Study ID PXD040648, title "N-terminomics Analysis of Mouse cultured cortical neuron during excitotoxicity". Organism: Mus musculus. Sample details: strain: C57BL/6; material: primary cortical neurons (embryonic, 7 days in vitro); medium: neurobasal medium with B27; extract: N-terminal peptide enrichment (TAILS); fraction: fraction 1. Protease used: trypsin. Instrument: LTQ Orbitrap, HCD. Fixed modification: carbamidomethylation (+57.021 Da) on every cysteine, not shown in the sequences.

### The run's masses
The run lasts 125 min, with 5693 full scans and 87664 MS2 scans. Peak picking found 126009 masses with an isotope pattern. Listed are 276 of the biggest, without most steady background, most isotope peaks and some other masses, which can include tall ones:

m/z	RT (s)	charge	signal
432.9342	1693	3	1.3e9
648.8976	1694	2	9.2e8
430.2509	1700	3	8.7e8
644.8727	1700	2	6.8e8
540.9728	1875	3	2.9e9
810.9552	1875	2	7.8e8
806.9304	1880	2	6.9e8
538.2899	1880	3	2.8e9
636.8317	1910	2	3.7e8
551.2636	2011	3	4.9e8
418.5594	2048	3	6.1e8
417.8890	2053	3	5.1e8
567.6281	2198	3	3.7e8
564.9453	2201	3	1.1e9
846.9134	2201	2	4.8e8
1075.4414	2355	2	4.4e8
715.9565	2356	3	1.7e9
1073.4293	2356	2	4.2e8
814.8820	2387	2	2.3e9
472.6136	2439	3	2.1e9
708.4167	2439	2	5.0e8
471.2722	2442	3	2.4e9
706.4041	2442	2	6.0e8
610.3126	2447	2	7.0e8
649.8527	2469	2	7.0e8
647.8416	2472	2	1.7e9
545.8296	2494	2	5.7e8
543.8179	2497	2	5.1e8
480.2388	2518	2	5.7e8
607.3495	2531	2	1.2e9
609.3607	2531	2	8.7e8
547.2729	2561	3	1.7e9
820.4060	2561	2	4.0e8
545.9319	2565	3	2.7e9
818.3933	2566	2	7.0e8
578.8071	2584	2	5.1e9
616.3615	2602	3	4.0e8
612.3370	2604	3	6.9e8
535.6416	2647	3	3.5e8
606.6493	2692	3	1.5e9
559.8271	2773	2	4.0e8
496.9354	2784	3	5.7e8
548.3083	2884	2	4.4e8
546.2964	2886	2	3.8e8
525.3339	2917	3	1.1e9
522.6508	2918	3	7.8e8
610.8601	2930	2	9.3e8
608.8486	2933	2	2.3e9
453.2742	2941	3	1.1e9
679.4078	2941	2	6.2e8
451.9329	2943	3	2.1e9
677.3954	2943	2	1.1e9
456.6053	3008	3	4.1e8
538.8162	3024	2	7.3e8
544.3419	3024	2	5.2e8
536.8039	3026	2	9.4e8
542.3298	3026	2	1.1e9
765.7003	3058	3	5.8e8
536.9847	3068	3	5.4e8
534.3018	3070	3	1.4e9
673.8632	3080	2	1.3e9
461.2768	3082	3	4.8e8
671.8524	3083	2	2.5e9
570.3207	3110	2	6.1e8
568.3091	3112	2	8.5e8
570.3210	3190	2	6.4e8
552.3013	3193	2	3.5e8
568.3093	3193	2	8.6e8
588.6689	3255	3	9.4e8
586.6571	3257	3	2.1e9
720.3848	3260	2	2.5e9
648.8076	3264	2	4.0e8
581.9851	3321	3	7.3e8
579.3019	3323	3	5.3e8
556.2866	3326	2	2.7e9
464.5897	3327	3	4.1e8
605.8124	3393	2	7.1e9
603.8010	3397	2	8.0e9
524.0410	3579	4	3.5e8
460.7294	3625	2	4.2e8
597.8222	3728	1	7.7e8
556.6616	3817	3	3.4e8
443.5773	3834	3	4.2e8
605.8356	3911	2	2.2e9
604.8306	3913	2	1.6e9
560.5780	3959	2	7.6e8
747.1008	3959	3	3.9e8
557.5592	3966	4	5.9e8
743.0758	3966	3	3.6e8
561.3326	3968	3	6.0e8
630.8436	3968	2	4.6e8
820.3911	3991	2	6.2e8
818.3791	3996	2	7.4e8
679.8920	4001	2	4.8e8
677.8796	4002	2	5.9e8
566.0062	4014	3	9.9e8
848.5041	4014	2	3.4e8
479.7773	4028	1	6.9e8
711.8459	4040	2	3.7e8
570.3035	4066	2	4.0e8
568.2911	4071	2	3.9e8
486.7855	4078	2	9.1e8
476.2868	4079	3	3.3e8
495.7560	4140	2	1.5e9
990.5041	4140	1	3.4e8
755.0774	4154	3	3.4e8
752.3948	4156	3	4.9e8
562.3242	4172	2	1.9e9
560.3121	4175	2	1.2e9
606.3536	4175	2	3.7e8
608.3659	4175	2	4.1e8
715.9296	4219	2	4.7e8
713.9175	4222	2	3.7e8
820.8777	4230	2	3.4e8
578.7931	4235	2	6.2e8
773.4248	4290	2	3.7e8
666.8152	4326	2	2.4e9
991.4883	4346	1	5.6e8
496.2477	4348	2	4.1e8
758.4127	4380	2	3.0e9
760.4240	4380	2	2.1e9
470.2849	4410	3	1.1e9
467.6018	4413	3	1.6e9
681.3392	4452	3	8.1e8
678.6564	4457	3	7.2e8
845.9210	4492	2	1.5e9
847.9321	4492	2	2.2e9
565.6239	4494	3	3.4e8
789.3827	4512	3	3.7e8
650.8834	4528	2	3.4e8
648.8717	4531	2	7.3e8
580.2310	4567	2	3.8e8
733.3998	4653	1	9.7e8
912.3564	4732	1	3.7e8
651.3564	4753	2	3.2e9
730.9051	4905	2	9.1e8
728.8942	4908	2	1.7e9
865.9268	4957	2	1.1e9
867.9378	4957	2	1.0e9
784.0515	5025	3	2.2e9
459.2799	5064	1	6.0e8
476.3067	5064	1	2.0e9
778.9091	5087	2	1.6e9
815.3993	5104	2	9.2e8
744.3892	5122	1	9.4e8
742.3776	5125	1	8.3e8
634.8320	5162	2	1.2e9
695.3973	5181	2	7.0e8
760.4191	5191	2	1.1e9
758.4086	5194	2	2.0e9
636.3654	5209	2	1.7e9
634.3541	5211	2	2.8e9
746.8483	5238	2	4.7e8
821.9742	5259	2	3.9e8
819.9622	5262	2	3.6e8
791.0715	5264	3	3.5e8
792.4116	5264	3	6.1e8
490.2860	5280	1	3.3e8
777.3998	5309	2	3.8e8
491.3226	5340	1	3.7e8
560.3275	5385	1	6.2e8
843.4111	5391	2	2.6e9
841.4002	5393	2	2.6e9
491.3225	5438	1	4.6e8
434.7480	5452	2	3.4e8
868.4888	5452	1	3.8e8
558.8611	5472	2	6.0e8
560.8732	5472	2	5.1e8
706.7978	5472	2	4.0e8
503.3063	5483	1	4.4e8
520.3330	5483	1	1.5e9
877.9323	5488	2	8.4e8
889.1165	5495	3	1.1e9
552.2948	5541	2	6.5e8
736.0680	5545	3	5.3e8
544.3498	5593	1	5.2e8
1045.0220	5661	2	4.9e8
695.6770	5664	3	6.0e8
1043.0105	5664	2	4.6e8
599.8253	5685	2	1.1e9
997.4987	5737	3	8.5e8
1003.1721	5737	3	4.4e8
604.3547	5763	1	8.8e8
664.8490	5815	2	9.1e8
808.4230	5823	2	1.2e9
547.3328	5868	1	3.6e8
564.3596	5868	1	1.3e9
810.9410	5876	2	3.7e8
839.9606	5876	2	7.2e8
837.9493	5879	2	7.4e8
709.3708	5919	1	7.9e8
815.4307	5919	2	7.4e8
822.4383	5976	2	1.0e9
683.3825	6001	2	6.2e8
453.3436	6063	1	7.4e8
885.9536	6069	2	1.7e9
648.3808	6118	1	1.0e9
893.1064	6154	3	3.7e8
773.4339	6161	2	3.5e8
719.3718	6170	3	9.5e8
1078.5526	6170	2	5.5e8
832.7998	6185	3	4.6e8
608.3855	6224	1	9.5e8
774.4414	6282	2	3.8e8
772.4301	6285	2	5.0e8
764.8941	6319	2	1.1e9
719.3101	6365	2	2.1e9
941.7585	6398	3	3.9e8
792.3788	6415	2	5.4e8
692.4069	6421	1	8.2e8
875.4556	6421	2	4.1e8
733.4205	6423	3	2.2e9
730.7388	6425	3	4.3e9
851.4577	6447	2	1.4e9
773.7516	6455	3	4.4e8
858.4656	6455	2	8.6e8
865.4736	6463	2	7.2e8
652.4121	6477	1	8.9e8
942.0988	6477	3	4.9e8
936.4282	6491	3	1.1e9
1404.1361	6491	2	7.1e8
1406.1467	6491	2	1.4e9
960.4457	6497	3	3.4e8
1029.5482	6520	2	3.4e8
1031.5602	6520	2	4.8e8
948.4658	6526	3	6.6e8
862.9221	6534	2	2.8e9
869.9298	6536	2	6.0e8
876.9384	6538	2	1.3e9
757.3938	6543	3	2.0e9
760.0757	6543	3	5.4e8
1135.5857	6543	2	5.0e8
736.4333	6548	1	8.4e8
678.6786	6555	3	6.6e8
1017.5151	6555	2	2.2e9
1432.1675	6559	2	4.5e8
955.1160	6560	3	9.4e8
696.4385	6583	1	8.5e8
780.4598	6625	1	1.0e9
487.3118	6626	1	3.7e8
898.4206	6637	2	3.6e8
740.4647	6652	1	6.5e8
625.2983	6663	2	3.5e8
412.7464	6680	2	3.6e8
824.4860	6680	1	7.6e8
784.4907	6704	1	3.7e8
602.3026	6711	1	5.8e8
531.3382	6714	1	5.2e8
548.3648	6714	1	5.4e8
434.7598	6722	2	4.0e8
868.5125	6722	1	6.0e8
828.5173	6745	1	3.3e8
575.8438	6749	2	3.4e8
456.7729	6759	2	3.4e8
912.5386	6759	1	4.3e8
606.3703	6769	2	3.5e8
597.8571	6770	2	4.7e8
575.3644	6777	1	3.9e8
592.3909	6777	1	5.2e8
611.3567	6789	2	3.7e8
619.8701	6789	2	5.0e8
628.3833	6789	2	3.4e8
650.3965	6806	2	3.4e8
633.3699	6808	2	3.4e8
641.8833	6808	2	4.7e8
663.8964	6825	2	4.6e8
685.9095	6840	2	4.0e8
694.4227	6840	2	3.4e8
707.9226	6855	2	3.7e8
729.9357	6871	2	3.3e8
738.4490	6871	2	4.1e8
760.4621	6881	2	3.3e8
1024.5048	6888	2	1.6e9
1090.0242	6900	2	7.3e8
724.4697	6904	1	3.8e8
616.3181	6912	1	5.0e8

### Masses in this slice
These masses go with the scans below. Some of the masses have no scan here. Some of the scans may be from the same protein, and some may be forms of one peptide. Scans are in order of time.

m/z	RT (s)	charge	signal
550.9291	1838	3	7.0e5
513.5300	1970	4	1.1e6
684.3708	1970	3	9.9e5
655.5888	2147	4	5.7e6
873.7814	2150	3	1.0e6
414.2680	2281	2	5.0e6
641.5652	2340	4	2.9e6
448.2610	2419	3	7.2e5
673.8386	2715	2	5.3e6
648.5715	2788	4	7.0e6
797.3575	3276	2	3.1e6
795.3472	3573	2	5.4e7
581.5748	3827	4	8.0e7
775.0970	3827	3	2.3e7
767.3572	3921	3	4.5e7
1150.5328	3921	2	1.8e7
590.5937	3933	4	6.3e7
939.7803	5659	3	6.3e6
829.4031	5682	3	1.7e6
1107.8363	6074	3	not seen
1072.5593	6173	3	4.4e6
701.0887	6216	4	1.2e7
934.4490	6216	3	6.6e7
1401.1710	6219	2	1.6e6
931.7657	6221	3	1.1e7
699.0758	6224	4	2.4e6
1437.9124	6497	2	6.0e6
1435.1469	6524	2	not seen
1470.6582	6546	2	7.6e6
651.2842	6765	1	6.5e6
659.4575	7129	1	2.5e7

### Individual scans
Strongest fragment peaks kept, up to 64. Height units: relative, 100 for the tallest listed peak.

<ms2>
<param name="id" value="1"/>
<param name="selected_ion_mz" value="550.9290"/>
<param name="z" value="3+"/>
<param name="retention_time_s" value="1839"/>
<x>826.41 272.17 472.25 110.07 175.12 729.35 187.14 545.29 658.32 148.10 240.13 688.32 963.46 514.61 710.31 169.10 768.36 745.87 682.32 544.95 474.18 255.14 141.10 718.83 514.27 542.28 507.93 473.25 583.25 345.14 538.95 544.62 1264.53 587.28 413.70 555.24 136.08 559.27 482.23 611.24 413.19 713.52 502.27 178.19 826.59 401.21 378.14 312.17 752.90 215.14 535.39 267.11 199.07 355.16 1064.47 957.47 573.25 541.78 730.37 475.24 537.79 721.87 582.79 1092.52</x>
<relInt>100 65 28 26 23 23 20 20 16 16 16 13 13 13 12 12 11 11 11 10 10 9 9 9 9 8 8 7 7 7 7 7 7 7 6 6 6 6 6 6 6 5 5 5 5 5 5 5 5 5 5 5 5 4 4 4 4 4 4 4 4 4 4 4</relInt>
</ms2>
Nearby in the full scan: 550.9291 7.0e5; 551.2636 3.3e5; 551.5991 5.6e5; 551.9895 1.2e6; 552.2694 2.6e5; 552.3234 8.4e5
Assigned peaks: 110.07: imm. H; 141.10: internal PA-CO; 169.10: internal PA; 175.12: y1+; 187.14: a2+; 215.14: b2+; 240.13: internal PAA; 255.14: y2-NH3+; 267.11: internal EH; 272.17: y2+; 345.14: internal TDQ; 355.16: internal PAAD; 401.21: y3+; 413.19: b7++; 413.70: y8++; 472.25: y4+; 474.18: internal TDQE; 482.23: y9++; 555.24: internal PAADAE; 559.27: b5+; 587.28: y5+; 658.32: y6+; 688.32: b6+; 710.31: y13-NH3++; 718.83: y13++; 729.35: y7+; 768.36: y14++; 826.41: y8+; 963.46: y9+; 1092.52: y10+
Likeliest peptide: [+28.0313]-SVTDQEHPAADAEPR
Certainty: highly likely, 90%
Protein: Delta and Notch-like epidermal growth factor-related receptor (Dner, Q8JZM4)

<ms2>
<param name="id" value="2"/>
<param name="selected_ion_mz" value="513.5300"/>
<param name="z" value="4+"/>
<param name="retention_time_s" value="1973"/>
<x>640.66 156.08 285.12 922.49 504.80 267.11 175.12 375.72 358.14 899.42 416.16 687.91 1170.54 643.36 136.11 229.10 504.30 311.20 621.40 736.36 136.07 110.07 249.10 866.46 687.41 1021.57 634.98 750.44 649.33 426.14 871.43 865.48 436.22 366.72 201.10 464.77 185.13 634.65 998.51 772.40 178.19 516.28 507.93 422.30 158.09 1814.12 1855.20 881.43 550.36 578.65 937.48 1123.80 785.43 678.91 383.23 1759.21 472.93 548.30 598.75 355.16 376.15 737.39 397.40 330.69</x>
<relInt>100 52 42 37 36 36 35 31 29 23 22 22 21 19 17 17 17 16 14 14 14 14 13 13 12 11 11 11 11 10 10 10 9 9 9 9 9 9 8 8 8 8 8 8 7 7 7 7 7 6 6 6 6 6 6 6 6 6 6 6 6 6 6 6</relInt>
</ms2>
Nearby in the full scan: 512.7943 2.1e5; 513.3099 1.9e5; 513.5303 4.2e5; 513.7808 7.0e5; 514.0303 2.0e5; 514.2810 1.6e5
Assigned peaks: 136.07: imm. Y; 158.09: y1-NH3+; 175.12: y1+; 311.20: y5++; 366.72: y6-H2O++; 375.72: y6++; 422.30: y3+; 516.28: y13+++; 550.36: y4+; 621.40: y5+; 640.66: y17+++; 750.44: y6+; 865.48: y7+; 866.46: y15++; 922.49: y8+; 1021.57: y9+
Likeliest peptide: [+32.0564]-VGMGQK[+32.0564]DSYVGDEAQSK[+32.0564]R
Certainty: highly likely, 90%
Protein: Actin, cytoplasmic 1 (Actb, P60710) (or a close relative)

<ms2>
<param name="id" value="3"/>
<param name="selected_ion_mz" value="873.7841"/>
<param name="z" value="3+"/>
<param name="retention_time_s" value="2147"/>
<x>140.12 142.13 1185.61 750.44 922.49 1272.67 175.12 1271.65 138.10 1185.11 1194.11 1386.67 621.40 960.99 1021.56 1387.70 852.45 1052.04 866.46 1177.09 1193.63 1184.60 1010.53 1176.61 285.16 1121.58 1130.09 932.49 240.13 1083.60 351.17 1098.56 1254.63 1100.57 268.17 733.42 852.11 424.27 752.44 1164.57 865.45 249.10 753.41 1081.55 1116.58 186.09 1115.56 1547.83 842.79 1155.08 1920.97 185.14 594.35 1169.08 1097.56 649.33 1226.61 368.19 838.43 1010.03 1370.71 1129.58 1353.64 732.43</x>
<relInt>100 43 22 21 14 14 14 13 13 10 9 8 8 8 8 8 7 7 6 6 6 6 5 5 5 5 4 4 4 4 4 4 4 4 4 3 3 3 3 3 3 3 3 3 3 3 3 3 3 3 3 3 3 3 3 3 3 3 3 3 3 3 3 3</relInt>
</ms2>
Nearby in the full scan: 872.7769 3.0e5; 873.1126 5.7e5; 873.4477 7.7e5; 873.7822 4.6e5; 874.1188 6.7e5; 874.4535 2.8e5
Assigned peaks: 142.13: a1+; 175.12: y1+; 285.16: internal QGV; 621.40: y5+; 732.43: y6-H2O+; 733.42: y6-NH3+; 750.44: y6+; 866.46: y15++; 922.49: y8+; 1010.03: y18++; 1010.53: y18++ isotope; 1021.56: y9+; 1254.63: y11-NH3+; 1271.65: y11+; 1272.67: y11+ isotope; 1386.67: y12+
Likeliest peptide: [+32.0564]-HQGVM[+15.9949]VGMGQK[+32.0564]DSYVGDEAQSK[+32.0564]R
Certainty: less likely, 35%
Protein: Actin, cytoplasmic 1 (Actb, P60710) (or a close relative), if the peptide is right

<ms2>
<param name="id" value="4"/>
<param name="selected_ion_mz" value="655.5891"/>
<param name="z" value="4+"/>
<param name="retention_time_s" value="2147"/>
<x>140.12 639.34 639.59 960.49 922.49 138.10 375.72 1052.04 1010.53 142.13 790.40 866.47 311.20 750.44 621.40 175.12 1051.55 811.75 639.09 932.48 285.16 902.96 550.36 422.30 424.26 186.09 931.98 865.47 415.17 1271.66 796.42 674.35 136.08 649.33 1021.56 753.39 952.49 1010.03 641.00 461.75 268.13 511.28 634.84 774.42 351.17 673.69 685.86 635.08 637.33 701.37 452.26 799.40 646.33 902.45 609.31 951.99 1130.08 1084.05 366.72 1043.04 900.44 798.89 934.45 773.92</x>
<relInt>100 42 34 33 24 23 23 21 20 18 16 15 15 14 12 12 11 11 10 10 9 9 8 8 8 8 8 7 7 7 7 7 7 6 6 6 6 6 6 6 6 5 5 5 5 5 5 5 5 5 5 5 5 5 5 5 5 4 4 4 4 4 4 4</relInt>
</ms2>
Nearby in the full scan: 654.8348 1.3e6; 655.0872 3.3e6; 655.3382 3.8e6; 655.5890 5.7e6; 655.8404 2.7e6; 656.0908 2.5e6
Relative to scan 2, the neutral mass is about 568.24 Da heavier. The peaks in common include that scan's y5+, y5++, y6+, y6++, y7+, y8+, y9+ and y15++.
Assigned peaks: 136.08: imm. Y; 142.13: a1+; 175.12: y1+; 285.16: internal QGV; 311.20: y5++; 366.72: y6-H2O++; 375.72: y6++; 422.30: y3+; 461.75: y8++; 511.28: y9++; 550.36: y4+; 621.40: y5+; 639.59: p-CH4SO++++; 673.69: y18+++; 750.44: y6+; 773.92: y13++; 865.47: y7+; 866.47: y15++; 922.49: y8+; 931.98: y16++; 932.48: y16++ isotope; 951.99: y17-NH3++; 952.49: y17-NH3++ isotope; 960.49: y17++; 1010.03: y18++; 1021.56: y9+; 1271.66: y11+
Likeliest peptide: [+32.0564]-HQGVM[+15.9949]VGMGQK[+32.0564]DSYVGDEAQSK[+32.0564]R
Certainty: highly likely, 90%
Protein: Actin, cytoplasmic 1 (Actb, P60710) (or a close relative)

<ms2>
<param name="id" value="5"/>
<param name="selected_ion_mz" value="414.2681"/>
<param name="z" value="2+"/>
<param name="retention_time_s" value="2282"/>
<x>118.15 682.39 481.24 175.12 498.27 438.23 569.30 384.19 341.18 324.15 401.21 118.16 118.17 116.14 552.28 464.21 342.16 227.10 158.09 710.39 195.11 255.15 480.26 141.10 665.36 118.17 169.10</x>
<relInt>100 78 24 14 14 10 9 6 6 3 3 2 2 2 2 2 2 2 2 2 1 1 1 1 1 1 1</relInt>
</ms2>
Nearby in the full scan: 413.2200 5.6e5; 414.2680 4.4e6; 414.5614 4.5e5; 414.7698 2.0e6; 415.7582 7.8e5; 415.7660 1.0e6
Assigned peaks: 118.15: a1+; 141.10: internal AP-CO; 158.09: y1-NH3+; 169.10: internal AP; 175.12: y1+; 195.11: internal PP; 227.10: internal PE; 324.15: internal PPE; 384.19: y3-NH3+; 401.21: y3+; 480.26: y4-H2O+; 481.24: y4-NH3+; 498.27: y4+; 552.28: y5-NH3+; 569.30: y5+; 665.36: y6-NH3+; 682.39: y6+
Likeliest peptide: [+32.0564]-IIAPPER
Certainty: highly likely, 90%
Protein: Actin, cytoplasmic 1 (Actb, P60710) (or a close relative)

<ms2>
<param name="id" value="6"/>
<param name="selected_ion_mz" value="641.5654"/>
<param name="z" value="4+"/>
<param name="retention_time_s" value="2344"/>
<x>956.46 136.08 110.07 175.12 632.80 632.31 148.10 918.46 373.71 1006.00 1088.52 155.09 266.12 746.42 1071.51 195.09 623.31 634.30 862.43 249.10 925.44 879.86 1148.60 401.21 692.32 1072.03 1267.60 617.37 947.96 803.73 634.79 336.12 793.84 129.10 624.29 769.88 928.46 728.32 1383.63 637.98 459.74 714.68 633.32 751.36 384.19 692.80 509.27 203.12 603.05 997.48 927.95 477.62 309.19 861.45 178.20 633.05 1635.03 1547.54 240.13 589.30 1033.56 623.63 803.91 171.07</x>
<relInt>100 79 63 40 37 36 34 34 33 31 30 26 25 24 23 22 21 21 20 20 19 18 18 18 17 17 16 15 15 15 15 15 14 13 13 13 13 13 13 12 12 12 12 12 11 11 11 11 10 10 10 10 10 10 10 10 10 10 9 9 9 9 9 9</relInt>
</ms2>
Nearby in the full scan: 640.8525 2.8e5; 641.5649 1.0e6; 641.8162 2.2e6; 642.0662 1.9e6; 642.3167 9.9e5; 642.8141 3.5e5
Assigned peaks: 110.07: imm. H; 136.08: imm. Y; 175.12: y1+; 249.10: b2-NH3+; 266.12: b2+; 309.19: y5++; 373.71: y6++; 459.74: y8++; 509.27: y9++; 617.37: y5+; 634.30: b6-H2O+; 637.98: y17+++; 692.32: b13++; 714.68: y19+++; 746.42: y6+; 769.88: y13++; 861.45: y7+; 862.43: y15++; 918.46: y8+; 927.95: y16++; 928.46: y16++ isotope; 947.96: y17-NH3++; 956.46: y17++; 997.48: y18-NH3++; 1006.00: y18++; 1071.51: y19++; 1383.63: b13+
Likeliest peptide: HQGVMVGMGQK[+28.0313]DSYVGDEAQSK[+28.0313]R
Certainty: more likely than not, 80%
Protein: Actin, cytoplasmic 1 (Actb, P60710) (or a close relative), if the peptide is right

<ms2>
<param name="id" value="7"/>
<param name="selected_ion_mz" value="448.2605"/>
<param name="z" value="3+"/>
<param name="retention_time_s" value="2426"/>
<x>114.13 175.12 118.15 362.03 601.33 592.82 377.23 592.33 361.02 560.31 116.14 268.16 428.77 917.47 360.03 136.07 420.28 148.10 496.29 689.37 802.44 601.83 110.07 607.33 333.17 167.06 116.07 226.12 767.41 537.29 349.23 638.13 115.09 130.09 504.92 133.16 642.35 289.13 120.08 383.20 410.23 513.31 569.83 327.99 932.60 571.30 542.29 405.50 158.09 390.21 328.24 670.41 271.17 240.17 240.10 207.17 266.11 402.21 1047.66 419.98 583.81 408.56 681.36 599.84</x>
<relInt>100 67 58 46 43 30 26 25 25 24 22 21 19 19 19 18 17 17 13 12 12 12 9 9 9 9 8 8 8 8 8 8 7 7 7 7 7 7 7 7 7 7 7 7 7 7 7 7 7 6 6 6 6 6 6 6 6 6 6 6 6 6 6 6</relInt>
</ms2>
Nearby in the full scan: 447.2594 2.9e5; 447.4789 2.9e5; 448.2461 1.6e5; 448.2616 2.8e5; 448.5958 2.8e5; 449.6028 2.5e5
Assigned peaks: 114.13: a1+; 158.09: y1-NH3+; 175.12: y1+; 271.17: b4++; 390.21: y3+; 513.31: internal QK[+28.0313]DL; 560.31: y5+; 592.33: y10-H2O++; 592.82: y10-NH3++; 601.33: y10++; 802.44: y7+; 917.47: y8+
Likeliest peptide: [+28.0313]-LQK[+28.0313]DLEGLSQR
Certainty: highly likely, 90%
Protein: Myosin-9 (Myh9, Q8VDD5)

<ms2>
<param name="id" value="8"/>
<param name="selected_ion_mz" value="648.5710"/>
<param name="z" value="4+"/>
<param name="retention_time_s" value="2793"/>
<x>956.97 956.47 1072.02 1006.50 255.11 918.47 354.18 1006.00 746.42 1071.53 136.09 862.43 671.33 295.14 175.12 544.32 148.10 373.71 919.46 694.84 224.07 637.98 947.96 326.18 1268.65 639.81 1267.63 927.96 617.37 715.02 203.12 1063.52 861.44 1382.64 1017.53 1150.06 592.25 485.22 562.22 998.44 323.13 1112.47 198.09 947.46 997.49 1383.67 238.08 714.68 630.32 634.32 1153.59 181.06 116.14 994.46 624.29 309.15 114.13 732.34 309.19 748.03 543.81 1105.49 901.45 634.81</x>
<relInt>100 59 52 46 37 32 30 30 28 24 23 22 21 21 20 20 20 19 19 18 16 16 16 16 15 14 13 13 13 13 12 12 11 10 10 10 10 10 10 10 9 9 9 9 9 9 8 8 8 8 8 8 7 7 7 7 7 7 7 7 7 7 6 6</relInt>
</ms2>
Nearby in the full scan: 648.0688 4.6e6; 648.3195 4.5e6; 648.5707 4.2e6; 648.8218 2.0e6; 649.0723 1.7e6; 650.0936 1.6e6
Assigned peaks: 175.12: y1+; 309.19: y5++; 373.71: y6++; 617.37: y5+; 634.32: y11++; 637.98: y17+++; 714.68: y19+++; 715.02: y19+++ isotope; 746.42: y6+; 861.44: y7+; 862.43: y15++; 901.45: y8-NH3+; 918.47: y8+; 927.96: y16++; 947.46: y17-H2O++; 947.96: y17-NH3++; 956.47: y17++; 956.97: y17++ isotope; 997.49: y18-NH3++; 1006.00: y18++; 1006.50: y18++ isotope; 1017.53: y9+; 1071.53: y19++; 1267.63: y11+; 1382.64: y12+
Likeliest peptide: [+28.0313]-HQGVMVGMGQK[+28.0313]DSYVGDEAQSK[+28.0313]R
Certainty: highly likely, 90%
Protein: Actin, cytoplasmic 1 (Actb, P60710) (or a close relative)

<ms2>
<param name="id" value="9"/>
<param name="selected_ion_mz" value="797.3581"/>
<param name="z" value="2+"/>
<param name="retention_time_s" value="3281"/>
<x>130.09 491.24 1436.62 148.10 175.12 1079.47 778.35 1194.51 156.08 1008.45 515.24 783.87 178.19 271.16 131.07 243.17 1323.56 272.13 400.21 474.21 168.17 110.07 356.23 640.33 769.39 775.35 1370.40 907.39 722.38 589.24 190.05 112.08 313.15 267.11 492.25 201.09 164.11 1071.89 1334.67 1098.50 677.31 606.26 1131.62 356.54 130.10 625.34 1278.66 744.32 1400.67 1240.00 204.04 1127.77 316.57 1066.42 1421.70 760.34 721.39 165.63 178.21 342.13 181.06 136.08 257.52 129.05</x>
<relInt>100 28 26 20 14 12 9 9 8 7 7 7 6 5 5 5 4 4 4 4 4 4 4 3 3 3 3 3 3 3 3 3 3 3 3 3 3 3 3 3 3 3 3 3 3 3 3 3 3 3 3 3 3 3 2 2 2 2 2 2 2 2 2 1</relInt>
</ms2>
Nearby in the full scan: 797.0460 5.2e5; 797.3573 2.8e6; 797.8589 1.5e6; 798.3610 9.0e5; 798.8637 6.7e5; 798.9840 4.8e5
Assigned peaks: 130.09: a1+; 175.12: y1+; 243.17: a2+; 271.16: b2+; 272.13: y2-NH3+; 400.21: b3+; 474.21: y4-NH3+; 491.24: y4+; 515.24: b4+; 589.24: y5-NH3+; 606.26: y5+; 677.31: y6+; 760.34: y7-H2O+; 778.35: y7+; 907.39: y8+; 1008.45: y9+; 1079.47: y10+; 1194.51: y11+; 1323.56: y12+; 1436.62: y13+
Likeliest peptide: [+28.0313]-ELEDATETADAMNR
Certainty: highly likely, 90%
Protein: Myosin-9 (Myh9, Q8VDD5)

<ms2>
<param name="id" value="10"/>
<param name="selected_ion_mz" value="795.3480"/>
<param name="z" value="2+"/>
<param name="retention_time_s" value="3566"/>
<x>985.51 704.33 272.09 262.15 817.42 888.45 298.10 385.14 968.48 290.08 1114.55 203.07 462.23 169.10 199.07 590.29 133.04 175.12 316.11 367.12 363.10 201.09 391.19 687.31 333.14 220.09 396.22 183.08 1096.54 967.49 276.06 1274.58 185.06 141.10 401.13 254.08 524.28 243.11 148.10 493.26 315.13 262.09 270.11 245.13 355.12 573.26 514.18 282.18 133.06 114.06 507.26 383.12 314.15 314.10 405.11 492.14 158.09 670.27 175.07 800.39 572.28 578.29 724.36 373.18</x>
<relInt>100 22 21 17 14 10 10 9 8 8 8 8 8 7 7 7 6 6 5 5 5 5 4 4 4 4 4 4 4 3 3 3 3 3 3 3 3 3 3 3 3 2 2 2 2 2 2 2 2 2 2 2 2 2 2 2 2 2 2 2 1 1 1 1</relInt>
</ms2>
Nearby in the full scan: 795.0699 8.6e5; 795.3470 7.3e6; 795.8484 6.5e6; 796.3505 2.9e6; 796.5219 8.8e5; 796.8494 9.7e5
Assigned peaks: 114.06: b1+; 133.04: imm. C(cam); 141.10: internal PA-CO; 158.09: y1-NH3+; 169.10: internal PA; 175.07: internal SD-CO; 175.12: y1+; 183.08: b2-H2O+; 185.06: internal SD-H2O; 201.09: b2+; 203.07: internal SD; 243.11: internal NQ; 245.13: y2-NH3+; 262.09: internal CE-CO; 262.15: y2+; 276.06: internal DC; 282.18: internal PAL; 290.08: internal CE; 298.10: b3-H2O+; 314.15: internal NQA; 316.11: b3+; 363.10: internal SDC; 373.18: y3-H2O+; 391.19: y3+; 396.22: internal PALN; 405.11: internal DCE; 462.23: y4+; 492.14: internal SDCE; 493.26: y9++; 524.28: internal PALNQ; 572.28: y5-H2O+; 573.26: y5-NH3+; 590.29: y5+; 687.31: y6-NH3+; 704.33: y6+; 800.39: y7-NH3+; 817.42: y7+; 888.45: y8+; 967.49: y9-H2O+; 968.48: y9-NH3+; 985.51: y9+; 1096.54: y10-H2O+; 1114.55: y10+; 1274.58: y11+
Likeliest peptide: [+42.0106]-ASDCEPALNQAESR
Certainty: almost certain, 99%
Protein: Neurochondrin (Ncdn, Q9Z0E0)

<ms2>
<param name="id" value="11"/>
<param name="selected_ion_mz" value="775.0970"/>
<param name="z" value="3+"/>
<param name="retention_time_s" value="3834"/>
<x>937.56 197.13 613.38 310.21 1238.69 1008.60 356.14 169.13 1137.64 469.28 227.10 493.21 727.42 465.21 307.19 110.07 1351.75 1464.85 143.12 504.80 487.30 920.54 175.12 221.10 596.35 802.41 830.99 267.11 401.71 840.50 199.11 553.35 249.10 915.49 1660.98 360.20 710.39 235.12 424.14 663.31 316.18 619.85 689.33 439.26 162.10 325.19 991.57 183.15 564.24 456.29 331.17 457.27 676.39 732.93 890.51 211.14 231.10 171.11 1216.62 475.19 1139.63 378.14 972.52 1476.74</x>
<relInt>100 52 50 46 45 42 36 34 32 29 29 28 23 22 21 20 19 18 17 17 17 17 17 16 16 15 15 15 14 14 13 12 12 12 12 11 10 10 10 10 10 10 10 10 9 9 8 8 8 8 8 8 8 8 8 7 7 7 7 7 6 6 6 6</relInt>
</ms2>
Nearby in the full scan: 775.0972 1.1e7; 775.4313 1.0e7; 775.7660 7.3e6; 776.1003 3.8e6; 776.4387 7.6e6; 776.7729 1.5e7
Assigned peaks: 110.07: imm. H; 143.12: a2+; 169.13: internal PV-CO; 171.11: b2+; 175.12: y1+; 183.15: internal PL-CO; 197.13: internal PV; 199.11: internal PE-CO; 211.14: internal PL; 227.10: internal PE; 231.10: internal TE; 235.12: internal HP; 249.10: internal EH-H2O; 267.11: internal EH; 307.19: y5++; 310.21: internal PVL; 325.19: internal PLN; 356.14: internal PEE; 360.20: y3+; 469.28: y8++; 493.21: internal PEEH; 504.80: y9++; 596.35: y5-NH3+; 613.38: y5+; 619.85: y11++; 663.31: b6+; 676.39: y12++; 689.33: internal PEEHPV; 710.39: y6-NH3+; 727.42: y6+; 732.93: y13++; 830.99: y15++; 840.50: y7+; 890.51: y16-H2O++; 920.54: y8-NH3+; 937.56: y8+; 972.52: b9+; 991.57: y9-NH3+; 1008.60: y9+; 1137.64: y10+; 1238.69: y11+; 1351.75: y12+; 1464.85: y13+; 1660.98: y15+
Likeliest peptide: VAPEEHPVLLTEAPLNPK[+28.0313]ANR
Certainty: highly likely, 85%
Protein: Actin, cytoplasmic 1 (Actb, P60710) (or a close relative)

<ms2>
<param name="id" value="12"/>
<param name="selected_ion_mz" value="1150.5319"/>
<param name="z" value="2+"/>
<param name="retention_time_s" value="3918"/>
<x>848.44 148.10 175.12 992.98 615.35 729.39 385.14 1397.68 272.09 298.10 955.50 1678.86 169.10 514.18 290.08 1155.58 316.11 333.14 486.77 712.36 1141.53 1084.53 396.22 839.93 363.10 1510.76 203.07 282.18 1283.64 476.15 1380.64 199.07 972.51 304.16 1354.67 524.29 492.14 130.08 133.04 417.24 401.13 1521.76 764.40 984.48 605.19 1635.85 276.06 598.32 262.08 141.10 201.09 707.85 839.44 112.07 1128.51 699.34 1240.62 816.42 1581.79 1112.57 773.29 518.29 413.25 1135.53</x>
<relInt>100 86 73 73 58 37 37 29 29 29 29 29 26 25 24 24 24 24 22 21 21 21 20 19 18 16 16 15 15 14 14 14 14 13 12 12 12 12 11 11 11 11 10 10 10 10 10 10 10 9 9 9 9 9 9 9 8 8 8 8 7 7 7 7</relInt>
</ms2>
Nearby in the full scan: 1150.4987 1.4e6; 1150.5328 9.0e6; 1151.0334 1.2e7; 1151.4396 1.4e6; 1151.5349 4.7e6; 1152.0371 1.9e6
Compared with scan 10, the neutral mass is about 710.37 Da heavier. Recurring here: that scan's b2+, b3+ and y1+. Moved by the same mass, divided by the ion's charge: scan 10's y2+ to 972.51 (y8+ here), y9++ to 848.44 (y15++ here).
Assigned peaks: 133.04: imm. C(cam); 141.10: internal PA-CO; 169.10: internal PA; 175.12: y1+; 201.09: b2+; 203.07: internal SD; 262.08: internal CE-CO; 276.06: internal DC; 282.18: internal PAL; 290.08: internal CE; 298.10: b3-H2O+; 304.16: y2+; 316.11: b3+; 363.10: internal SDC; 396.22: internal PALN; 417.24: y3+; 476.15: b4+; 492.14: internal SDCE; 518.29: y4+; 524.29: internal PALNQ; 598.32: y5-NH3+; 605.19: b5+; 615.35: y5+; 699.34: y12-NH3++; 707.85: y12++; 712.36: y6-NH3+; 729.39: y6+; 764.40: y13++; 773.29: b7+; 839.44: y15-H2O++; 839.93: y15-NH3++; 848.44: y15++; 955.50: y8-NH3+; 972.51: y8+; 984.48: y17-NH3++; 992.98: y17++; 1084.53: y9-NH3+; 1141.53: p-H2O++; 1155.58: y10-NH3+; 1283.64: y11-NH3+; 1397.68: y12-NH3+; 1510.76: y13-NH3+; 1581.79: y14-NH3+; 1678.86: y15-NH3+
Likeliest peptide: [+42.0106]-ASDCEPALNQAESRNPTLER
Certainty: almost certain, 99%
Protein: Neurochondrin (Ncdn, Q9Z0E0)

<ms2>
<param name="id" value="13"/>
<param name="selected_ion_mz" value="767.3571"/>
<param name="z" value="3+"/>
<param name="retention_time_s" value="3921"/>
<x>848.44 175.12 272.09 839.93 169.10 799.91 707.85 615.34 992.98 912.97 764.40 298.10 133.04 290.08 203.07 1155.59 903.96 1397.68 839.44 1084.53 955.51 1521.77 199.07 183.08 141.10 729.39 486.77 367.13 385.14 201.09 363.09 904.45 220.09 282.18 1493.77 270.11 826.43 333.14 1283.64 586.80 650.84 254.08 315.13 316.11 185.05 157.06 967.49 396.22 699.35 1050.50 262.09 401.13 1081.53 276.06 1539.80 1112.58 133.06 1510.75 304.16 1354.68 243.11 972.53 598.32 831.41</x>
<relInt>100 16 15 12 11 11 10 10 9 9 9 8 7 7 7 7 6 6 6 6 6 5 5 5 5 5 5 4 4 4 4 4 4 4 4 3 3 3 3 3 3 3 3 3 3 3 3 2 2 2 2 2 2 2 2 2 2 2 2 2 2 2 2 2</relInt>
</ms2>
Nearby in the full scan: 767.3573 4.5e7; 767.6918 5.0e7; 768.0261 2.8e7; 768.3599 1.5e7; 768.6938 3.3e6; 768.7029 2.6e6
Same neutral mass as scan 12, in a different charge state and at about the same time. Shared peaks include scan 12's y2+, y5+, y6+, y8+, y12++, y13++, y15++ and y17++.
Assigned peaks: 133.04: imm. C(cam); 141.10: internal PA-CO; 169.10: internal PA; 175.12: y1+; 183.08: b2-H2O+; 185.05: internal SD-H2O; 201.09: b2+; 203.07: internal SD; 243.11: internal NQ; 262.09: internal CE-CO; 276.06: internal DC; 282.18: internal PAL; 290.08: internal CE; 298.10: b3-H2O+; 304.16: y2+; 316.11: b3+; 363.09: internal SDC; 396.22: internal PALN; 486.77: y8++; 586.80: y10++; 598.32: y5-NH3+; 615.34: y5+; 650.84: y11++; 707.85: y12++; 729.39: y6+; 764.40: y13++; 799.91: y14++; 839.44: y15-H2O++; 839.93: y15-NH3++; 848.44: y15++; 903.96: y16-H2O++; 904.45: y16-NH3++; 912.97: y16++; 955.51: y8-NH3+; 972.53: y8+; 992.98: y17++; 1050.50: y18++; 1084.53: y9-NH3+; 1155.59: y10-NH3+; 1283.64: y11-NH3+; 1397.68: y12-NH3+; 1510.75: y13-NH3+
Likeliest peptide: [+42.0106]-ASDCEPALNQAESRNPTLER
Certainty: almost certain, 99%
Protein: Neurochondrin (Ncdn, Q9Z0E0)

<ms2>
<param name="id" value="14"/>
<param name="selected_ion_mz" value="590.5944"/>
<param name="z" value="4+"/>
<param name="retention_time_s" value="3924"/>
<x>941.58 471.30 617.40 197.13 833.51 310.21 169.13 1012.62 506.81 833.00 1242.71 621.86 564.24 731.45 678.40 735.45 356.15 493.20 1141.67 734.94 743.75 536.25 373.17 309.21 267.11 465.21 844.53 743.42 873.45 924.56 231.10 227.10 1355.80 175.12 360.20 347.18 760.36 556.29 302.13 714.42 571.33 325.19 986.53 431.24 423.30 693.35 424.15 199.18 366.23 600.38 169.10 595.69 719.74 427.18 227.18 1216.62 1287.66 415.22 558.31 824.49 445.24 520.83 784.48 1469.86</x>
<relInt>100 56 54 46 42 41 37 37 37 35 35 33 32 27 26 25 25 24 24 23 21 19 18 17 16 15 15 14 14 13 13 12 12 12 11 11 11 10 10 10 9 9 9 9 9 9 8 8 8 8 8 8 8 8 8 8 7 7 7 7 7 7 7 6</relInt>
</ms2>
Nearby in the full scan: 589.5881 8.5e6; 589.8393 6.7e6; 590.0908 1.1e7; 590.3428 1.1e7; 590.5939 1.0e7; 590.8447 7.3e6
Assigned peaks: 169.10: internal AP; 169.13: internal PV-CO; 175.12: y1+; 197.13: internal PV; 199.18: internal LL-CO; 227.10: internal PE; 227.18: internal LL; 231.10: internal TE; 267.11: internal EH; 302.13: internal TEA; 309.21: y5++; 310.21: internal PVL; 325.19: internal PLN; 356.15: internal PEE; 360.20: y3+; 366.23: y6++; 415.22: internal LTEA; 423.30: internal PVLL; 427.18: internal APEE; 471.30: y8++; 493.20: internal PEEH; 506.81: y9++; 558.31: b5+; 571.33: y10++; 600.38: y5-NH3+; 617.40: y5+; 621.86: y11++; 678.40: y12++; 714.42: y6-NH3+; 719.74: y19+++; 731.45: y6+; 734.94: y13++; 735.45: y13++ isotope; 743.42: y20+++; 743.75: y20+++ isotope; 784.48: y14++; 824.49: y15-NH3++; 833.00: y15++; 833.51: y15++ isotope; 844.53: y7+; 924.56: y8-NH3+; 941.58: y8+; 1012.62: y9+; 1141.67: y10+; 1242.71: y11+; 1355.80: y12+
Likeliest peptide: [+32.0564]-VAPEEHPVLLTEAPLNPK[+32.0564]ANR
Certainty: highly likely, 90%
Protein: Actin, cytoplasmic 1 (Actb, P60710) (or a close relative)

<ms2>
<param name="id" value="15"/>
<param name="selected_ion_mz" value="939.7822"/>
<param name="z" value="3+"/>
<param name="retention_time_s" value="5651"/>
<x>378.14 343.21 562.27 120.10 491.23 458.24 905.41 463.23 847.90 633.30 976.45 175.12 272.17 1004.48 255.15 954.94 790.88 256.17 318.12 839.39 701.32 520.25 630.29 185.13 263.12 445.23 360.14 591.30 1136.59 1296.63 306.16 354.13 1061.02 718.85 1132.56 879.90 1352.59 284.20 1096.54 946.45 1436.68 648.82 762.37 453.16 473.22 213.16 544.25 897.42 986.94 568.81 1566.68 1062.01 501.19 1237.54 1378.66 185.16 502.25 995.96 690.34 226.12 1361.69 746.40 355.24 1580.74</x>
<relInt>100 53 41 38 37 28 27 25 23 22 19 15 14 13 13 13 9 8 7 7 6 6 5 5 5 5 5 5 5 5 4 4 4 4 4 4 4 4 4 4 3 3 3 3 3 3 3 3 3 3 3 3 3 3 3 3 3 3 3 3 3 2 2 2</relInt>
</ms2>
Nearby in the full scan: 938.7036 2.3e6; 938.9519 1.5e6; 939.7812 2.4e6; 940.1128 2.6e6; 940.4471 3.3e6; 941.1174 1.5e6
Assigned peaks: 120.10: a1+; 175.12: y1+; 185.13: internal IA; 185.16: internal LV-CO; 213.16: internal LV; 255.15: y2-NH3+; 256.17: internal IAA; 263.12: b2+; 272.17: y2+; 284.20: internal ALV; 343.21: y3+; 355.24: internal AALV; 360.14: b3-H2O+; 378.14: b3+; 458.24: y4+; 463.23: a4+; 473.22: b4-H2O+; 491.23: b4+; 544.25: b5-H2O+; 562.27: b5+; 568.81: y11++; 630.29: y6+; 633.30: b6+; 648.82: y12++; 701.32: y7+; 847.90: y17-CH4SO++; 879.90: y17++; 905.41: y9+; 954.94: y19-CH4SO++; 976.45: y10+; 986.94: y19++; 1296.63: y12+; 1580.74: y16-CH4SO+
Likeliest peptide: [+32.0564]-DDDIAALVVDNGSGM[+15.9949]CK[+32.0564]AGFAGDDAPR
Certainty: highly likely, 90%
Protein: Actin, cytoplasmic 1 (Actb, P60710)

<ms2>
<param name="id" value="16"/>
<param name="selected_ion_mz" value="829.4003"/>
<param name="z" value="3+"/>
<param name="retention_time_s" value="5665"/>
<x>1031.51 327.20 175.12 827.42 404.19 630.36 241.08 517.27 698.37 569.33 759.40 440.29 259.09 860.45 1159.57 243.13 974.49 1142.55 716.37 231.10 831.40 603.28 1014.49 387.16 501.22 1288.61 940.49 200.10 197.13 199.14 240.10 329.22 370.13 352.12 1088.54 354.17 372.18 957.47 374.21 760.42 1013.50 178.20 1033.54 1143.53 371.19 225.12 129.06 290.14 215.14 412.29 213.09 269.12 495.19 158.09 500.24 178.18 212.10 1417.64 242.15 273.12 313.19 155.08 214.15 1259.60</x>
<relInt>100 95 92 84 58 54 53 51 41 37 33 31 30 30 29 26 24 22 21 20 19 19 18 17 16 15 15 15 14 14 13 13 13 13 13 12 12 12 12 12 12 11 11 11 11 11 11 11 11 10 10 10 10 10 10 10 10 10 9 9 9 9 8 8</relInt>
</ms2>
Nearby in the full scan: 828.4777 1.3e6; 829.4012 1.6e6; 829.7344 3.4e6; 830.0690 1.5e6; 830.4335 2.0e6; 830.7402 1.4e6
Assigned peaks: none made
Likeliest peptide: no peptide assigned

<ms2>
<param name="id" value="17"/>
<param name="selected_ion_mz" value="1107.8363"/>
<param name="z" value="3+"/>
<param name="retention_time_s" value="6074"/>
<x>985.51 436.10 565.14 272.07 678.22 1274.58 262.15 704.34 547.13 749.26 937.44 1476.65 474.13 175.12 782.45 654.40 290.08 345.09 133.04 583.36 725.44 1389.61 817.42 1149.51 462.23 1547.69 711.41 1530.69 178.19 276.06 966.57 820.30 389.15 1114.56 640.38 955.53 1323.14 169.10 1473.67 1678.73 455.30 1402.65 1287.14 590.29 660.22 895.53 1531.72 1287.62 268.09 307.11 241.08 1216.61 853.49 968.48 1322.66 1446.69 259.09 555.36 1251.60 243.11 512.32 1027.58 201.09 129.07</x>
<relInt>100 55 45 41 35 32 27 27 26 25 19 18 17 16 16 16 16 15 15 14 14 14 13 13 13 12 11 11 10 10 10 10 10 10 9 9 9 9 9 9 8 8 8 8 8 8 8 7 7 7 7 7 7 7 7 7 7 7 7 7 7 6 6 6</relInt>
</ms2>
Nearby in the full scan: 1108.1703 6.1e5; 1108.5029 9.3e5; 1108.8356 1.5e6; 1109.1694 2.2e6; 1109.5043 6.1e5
Relative to scan 10, the neutral mass is about 1731.81 Da heavier. Shared peaks include scan 10's y2+, y4+, y5+, y6+, y7+, y9+, y10+ and y11+.
Assigned peaks: 133.04: imm. C(cam); 175.12: y1+; 262.15: y2+; 389.15: internal CDL; 436.10: internal CCD; 462.23: y4+; 590.29: y5+; 704.34: y6+; 817.42: y7+; 968.48: y9-NH3+; 985.51: y9+; 1114.56: y10+; 1274.58: y11+; 1389.61: y12+; 1402.65: b13+; 1473.67: b14+; 1476.65: y13+; 1530.69: b15+; 1547.69: y14+; 1678.73: y15+
Likeliest peptide: SCCDLAAAGQLGK[+70.0419]AGIMASDCEPALNQAESR
Certainty: highly likely, 85%
Protein: Neurochondrin (Ncdn, Q9Z0E0)

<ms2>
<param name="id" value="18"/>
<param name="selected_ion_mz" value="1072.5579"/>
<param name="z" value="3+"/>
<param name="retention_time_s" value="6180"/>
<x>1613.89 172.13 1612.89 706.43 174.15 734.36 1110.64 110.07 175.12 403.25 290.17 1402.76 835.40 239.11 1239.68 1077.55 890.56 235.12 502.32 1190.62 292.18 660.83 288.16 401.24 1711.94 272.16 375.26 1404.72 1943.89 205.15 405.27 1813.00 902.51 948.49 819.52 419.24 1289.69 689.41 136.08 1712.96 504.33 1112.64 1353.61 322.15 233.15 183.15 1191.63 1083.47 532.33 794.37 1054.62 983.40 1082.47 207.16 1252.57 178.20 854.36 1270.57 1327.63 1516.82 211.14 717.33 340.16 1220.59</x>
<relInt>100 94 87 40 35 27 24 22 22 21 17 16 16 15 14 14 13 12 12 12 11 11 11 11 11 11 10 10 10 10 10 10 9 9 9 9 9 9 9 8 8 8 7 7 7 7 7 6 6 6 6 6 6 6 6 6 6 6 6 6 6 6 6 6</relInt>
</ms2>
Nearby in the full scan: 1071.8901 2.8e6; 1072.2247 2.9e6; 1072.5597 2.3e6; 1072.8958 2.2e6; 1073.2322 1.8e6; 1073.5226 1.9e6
Assigned peaks: 110.07: imm. H; 136.08: imm. Y; 175.12: y1+; 207.16: a2+; 272.16: internal TGI; 292.18: b3+; 322.15: internal THT-H2O; 340.16: internal THT; 405.27: b4+; 419.24: internal ALPH; 504.33: b5+; 532.33: internal PHAIL; 689.41: y6-NH3+; 706.43: y6+; 819.52: y7+; 890.56: y8+; 1110.64: y10+; 1239.68: y11+; 1402.76: y12+; 1612.89: y14+; 1613.89: y14+ isotope; 1711.94: y15+; 1813.00: y16+
Likeliest peptide: [+32.0564]-TTGIVMDSGDGVTHTVPIYEGYALPHAILR
Certainty: about even, 40%
Protein: Actin, cytoplasmic 1 (Actb, P60710) (or a close relative), if the peptide is right

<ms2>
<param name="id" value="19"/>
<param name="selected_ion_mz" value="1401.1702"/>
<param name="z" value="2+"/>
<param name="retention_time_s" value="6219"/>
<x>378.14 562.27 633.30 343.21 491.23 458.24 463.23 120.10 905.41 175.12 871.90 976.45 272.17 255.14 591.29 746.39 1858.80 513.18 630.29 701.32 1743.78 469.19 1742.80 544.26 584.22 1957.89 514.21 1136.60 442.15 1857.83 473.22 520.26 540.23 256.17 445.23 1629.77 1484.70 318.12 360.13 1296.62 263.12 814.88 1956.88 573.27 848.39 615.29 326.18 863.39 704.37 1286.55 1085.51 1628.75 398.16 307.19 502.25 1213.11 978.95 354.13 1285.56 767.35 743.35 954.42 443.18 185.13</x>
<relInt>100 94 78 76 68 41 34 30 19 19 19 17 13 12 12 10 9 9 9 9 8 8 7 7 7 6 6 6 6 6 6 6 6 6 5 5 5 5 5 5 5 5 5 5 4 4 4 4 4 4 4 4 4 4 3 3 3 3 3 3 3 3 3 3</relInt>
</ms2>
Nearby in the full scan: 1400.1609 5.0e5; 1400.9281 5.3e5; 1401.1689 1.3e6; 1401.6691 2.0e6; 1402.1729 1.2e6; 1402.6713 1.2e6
Against scan 15, the neutral mass is about 16.00 Da lighter. Recurring here: scan 15's y2+, y3+, y4+, y6+, y7+, y9+, y10+ and y12+. Shifted by that mass, divided by the ion's charge: that scan's y17++ to 871.90, y19++ to 978.95.
Assigned peaks: 120.10: a1+; 175.12: y1+; 185.13: internal IA; 255.14: y2-NH3+; 256.17: internal IAA; 263.12: b2+; 272.17: y2+; 326.18: y3-NH3+; 343.21: y3+; 360.13: b3-H2O+; 378.14: b3+; 458.24: y4+; 463.23: a4+; 473.22: b4-H2O+; 491.23: b4+; 544.26: b5-H2O+; 562.27: b5+; 615.29: b6-H2O+; 630.29: y6+; 633.30: b6+; 701.32: y7+; 746.39: b7+; 814.88: y16++; 848.39: y8+; 863.39: y17-NH3++; 871.90: y17++; 905.41: y9+; 976.45: y10+; 978.95: y19++; 1136.60: y11+; 1296.62: y12+; 1484.70: y14+; 1628.75: y16+; 1742.80: y17+; 1857.83: y18+; 1956.88: y19+; 1957.89: y19+ isotope
Likeliest peptide: [+32.0564]-DDDIAALVVDNGSGMCK[+32.0564]AGFAGDDAPR
Certainty: highly likely, 90%
Protein: Actin, cytoplasmic 1 (Actb, P60710)

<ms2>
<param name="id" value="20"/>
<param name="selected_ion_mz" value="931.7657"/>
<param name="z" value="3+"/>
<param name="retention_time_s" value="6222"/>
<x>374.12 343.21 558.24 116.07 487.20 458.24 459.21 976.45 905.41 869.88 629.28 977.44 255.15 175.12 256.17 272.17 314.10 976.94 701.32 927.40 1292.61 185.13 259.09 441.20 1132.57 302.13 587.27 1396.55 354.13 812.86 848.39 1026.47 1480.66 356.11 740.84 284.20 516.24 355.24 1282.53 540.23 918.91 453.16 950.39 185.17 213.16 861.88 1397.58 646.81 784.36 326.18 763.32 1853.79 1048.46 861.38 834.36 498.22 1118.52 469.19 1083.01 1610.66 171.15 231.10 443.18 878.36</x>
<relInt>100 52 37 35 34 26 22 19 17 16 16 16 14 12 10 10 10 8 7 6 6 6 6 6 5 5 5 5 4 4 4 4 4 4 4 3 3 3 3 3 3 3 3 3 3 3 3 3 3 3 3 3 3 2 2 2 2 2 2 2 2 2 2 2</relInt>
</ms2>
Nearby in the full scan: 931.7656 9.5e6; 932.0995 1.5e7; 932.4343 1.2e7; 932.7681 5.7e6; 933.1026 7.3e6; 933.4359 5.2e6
Against scan 19, this peptide measures about 8.05 Da lighter. Recurring here: that scan's y1+, y2+, y3+, y4+, y7+, y8+, y9+ and y10+.
Assigned peaks: 116.07: a1+; 175.12: y1+; 185.13: internal IA; 185.17: internal LV-CO; 213.16: internal LV; 231.10: a2+; 255.15: y2-NH3+; 256.17: internal IAA; 259.09: b2+; 272.17: y2+; 284.20: internal ALV; 326.18: y3-NH3+; 343.21: y3+; 355.24: internal AALV; 356.11: b3-H2O+; 374.12: b3+; 458.24: y4+; 459.21: a4+; 469.19: b4-H2O+; 487.20: b4+; 540.23: b5-H2O+; 558.24: b5+; 629.28: b6+; 646.81: y12++; 701.32: y7+; 740.84: y14++; 812.86: y16++; 848.39: y8+; 861.38: y17-NH3++; 861.88: y17-NH3++ isotope; 869.88: y17++; 905.41: y9+; 927.40: y18++; 976.45: y10+; 976.94: y19++; 977.44: y19++ isotope; 1026.47: y20++; 1083.01: y21++; 1118.52: y22++; 1132.57: y11+; 1292.61: y12+; 1480.66: y14+; 1853.79: y18+
Likeliest peptide: [+28.0313]-DDDIAALVVDNGSGMCK[+28.0313]AGFAGDDAPR
Certainty: highly likely, 90%
Protein: Actin, cytoplasmic 1 (Actb, P60710)

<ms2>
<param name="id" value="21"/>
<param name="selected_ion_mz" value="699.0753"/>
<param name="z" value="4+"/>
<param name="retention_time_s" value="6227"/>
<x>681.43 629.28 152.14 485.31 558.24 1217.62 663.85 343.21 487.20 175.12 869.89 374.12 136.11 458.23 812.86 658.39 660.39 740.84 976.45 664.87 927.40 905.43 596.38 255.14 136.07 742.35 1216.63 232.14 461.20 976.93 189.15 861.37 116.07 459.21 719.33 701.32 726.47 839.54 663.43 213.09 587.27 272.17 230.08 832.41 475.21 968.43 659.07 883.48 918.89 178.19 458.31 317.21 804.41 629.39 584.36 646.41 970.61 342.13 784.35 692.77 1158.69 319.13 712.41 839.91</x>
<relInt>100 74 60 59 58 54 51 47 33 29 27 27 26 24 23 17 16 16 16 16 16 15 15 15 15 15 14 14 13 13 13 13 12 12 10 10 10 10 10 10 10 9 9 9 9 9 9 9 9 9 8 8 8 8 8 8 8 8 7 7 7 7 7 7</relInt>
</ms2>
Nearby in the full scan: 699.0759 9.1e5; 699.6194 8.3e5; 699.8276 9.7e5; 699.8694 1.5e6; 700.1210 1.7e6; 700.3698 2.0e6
Same neutral mass as scan 20, at another charge and at about the same time. Shared peaks include scan 20's y4+, y7+, y10+, y14++, y16++, y17++, y18++ and y19++.
Assigned peaks: 116.07: a1+; 175.12: y1+; 230.08: internal DN; 255.14: y2-NH3+; 272.17: y2+; 343.21: y3+; 374.12: b3+; 458.23: y4+; 459.21: a4+; 475.21: y13+++; 487.20: b4+; 558.24: b5+; 629.28: b6+; 701.32: y7+; 740.84: y14++; 742.35: b7+; 784.35: y15++; 812.86: y16++; 861.37: y17-NH3++; 869.89: y17++; 918.89: y18-NH3++; 927.40: y18++; 968.43: y19-NH3++; 976.45: y10+; 976.93: y19++
Likeliest peptide: [+28.0313]-DDDIAALVVDNGSGMCK[+28.0313]AGFAGDDAPR
Certainty: highly likely, 90%
Protein: Actin, cytoplasmic 1 (Actb, P60710)

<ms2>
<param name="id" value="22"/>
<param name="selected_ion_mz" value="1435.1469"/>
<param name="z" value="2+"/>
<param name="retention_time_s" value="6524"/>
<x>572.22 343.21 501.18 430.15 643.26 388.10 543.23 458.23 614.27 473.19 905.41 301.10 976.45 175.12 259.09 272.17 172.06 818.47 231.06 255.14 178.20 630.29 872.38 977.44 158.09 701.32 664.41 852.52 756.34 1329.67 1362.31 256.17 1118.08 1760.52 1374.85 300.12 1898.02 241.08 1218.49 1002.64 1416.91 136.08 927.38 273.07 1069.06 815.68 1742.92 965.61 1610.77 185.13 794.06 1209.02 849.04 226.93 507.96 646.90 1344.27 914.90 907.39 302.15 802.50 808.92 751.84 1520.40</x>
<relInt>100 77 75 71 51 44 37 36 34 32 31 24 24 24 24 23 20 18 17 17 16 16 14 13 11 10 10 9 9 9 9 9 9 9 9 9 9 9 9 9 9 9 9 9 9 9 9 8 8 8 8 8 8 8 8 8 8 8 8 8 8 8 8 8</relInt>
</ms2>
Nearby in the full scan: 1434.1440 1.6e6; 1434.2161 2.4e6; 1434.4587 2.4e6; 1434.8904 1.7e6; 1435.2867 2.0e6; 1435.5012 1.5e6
Assigned peaks: 158.09: y1-NH3+; 175.12: y1+; 255.14: y2-NH3+; 256.17: internal IAA; 272.17: y2+; 343.21: y3+; 458.23: y4+; 630.29: y6+; 701.32: y7+; 905.41: y9+; 976.45: y10+
Likeliest peptide: MDDDIAALVVDNGSGMCKAGFAGDDAPR with an M+1 precursor
Certainty: more likely than not, 80%
Alternative assignments: MDDDIAALVVDN[+0.9840]GSGMCKAGFAGDDAPR (less likely, 5%)
Protein: Actin, cytoplasmic 1 (Actb, P60710)

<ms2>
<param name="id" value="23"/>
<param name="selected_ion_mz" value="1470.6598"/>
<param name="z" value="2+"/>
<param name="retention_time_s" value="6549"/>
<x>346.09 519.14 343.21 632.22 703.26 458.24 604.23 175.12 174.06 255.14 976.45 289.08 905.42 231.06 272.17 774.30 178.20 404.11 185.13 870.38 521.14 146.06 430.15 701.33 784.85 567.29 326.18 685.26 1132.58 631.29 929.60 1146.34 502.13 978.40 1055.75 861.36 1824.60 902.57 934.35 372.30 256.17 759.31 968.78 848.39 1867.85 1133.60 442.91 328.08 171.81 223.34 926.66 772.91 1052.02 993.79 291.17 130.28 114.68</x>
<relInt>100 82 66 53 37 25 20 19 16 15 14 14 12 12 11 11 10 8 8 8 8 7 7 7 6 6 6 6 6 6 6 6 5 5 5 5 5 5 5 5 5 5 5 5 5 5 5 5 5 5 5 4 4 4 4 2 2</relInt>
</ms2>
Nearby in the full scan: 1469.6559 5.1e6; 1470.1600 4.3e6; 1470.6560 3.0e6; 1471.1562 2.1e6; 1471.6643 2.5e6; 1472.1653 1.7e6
Assigned peaks: none made
Likeliest peptide: not identified

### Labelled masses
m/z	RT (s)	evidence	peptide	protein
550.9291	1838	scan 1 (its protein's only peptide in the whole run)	[+28.0313]-SVTDQEHPAADAEPR	Dner (rests on one peptide)
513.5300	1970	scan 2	[+32.0564]-VGMGQK[+32.0564]DSYVGDEAQSK[+32.0564]R	Actb (or a close relative)
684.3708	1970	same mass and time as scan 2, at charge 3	[+32.0564]-VGMGQK[+32.0564]DSYVGDEAQSK[+32.0564]R	Actb (or a close relative)
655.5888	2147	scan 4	[+32.0564]-HQGVM[+15.9949]VGMGQK[+32.0564]DSYVGDEAQSK[+32.0564]R	Actb (or a close relative)
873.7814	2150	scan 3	[+32.0564]-HQGVM[+15.9949]VGMGQK[+32.0564]DSYVGDEAQSK[+32.0564]R (only a guess)	Actb (or a close relative), if the peptide is right
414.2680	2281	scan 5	[+32.0564]-IIAPPER	Actb (or a close relative)
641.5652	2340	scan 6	HQGVMVGMGQK[+28.0313]DSYVGDEAQSK[+28.0313]R (uncertain)	Actb (or a close relative), if the peptide is right
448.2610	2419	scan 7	[+28.0313]-LQK[+28.0313]DLEGLSQR	Myh9
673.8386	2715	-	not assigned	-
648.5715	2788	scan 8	[+28.0313]-HQGVMVGMGQK[+28.0313]DSYVGDEAQSK[+28.0313]R	Actb (or a close relative)
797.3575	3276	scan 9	[+28.0313]-ELEDATETADAMNR	Myh9
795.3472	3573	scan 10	[+42.0106]-ASDCEPALNQAESR	Ncdn
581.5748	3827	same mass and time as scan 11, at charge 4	VAPEEHPVLLTEAPLNPK[+28.0313]ANR	Actb (or a close relative)
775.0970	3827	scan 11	VAPEEHPVLLTEAPLNPK[+28.0313]ANR	Actb (or a close relative)
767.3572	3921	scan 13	[+42.0106]-ASDCEPALNQAESRNPTLER	Ncdn
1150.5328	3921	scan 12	[+42.0106]-ASDCEPALNQAESRNPTLER	Ncdn
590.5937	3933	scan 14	[+32.0564]-VAPEEHPVLLTEAPLNPK[+32.0564]ANR	Actb (or a close relative)
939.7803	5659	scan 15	[+32.0564]-DDDIAALVVDNGSGM[+15.9949]CK[+32.0564]AGFAGDDAPR	Actb
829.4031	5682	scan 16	not assigned	-
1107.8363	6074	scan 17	SCCDLAAAGQLGK[+70.0419]AGIMASDCEPALNQAESR	Ncdn
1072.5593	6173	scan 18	[+32.0564]-TTGIVMDSGDGVTHTVPIYEGYALPHAILR (only a guess)	Actb (or a close relative), if the peptide is right
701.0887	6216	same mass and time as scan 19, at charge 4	[+32.0564]-DDDIAALVVDNGSGMCK[+32.0564]AGFAGDDAPR	Actb
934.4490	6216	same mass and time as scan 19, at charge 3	[+32.0564]-DDDIAALVVDNGSGMCK[+32.0564]AGFAGDDAPR	Actb
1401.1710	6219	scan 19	[+32.0564]-DDDIAALVVDNGSGMCK[+32.0564]AGFAGDDAPR	Actb
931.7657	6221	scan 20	[+28.0313]-DDDIAALVVDNGSGMCK[+28.0313]AGFAGDDAPR	Actb
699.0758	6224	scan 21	[+28.0313]-DDDIAALVVDNGSGMCK[+28.0313]AGFAGDDAPR	Actb
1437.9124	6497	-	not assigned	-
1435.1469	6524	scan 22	MDDDIAALVVDNGSGMCKAGFAGDDAPR with an M+1 precursor (uncertain)	Actb
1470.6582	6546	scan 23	not assigned	-
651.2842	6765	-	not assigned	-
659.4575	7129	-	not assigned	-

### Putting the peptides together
- Scans 2, 4, 5, 8, 11, 14, 15, 19, 20, 21 and 22: 6 peptides of Actin, cytoplasmic 1 (Actb, P60710). These scans cover residues 1-28, 40-62, 96-116 and 329-335 of its 375 residues. 4 of the peptides could also come from a close relative. Scans 3, 6 and 18 may belong here too.
- Scans 7 and 9: 2 peptides of Myosin-9 (Myh9, Q8VDD5). These scans cover residues 1390-1400 and 1899-1912 of its 1960 residues.
- Scans 10, 12, 13 and 17: 3 peptides of Neurochondrin (Ncdn, Q9Z0E0). These scans cover residues 2-38 of its 729 residues.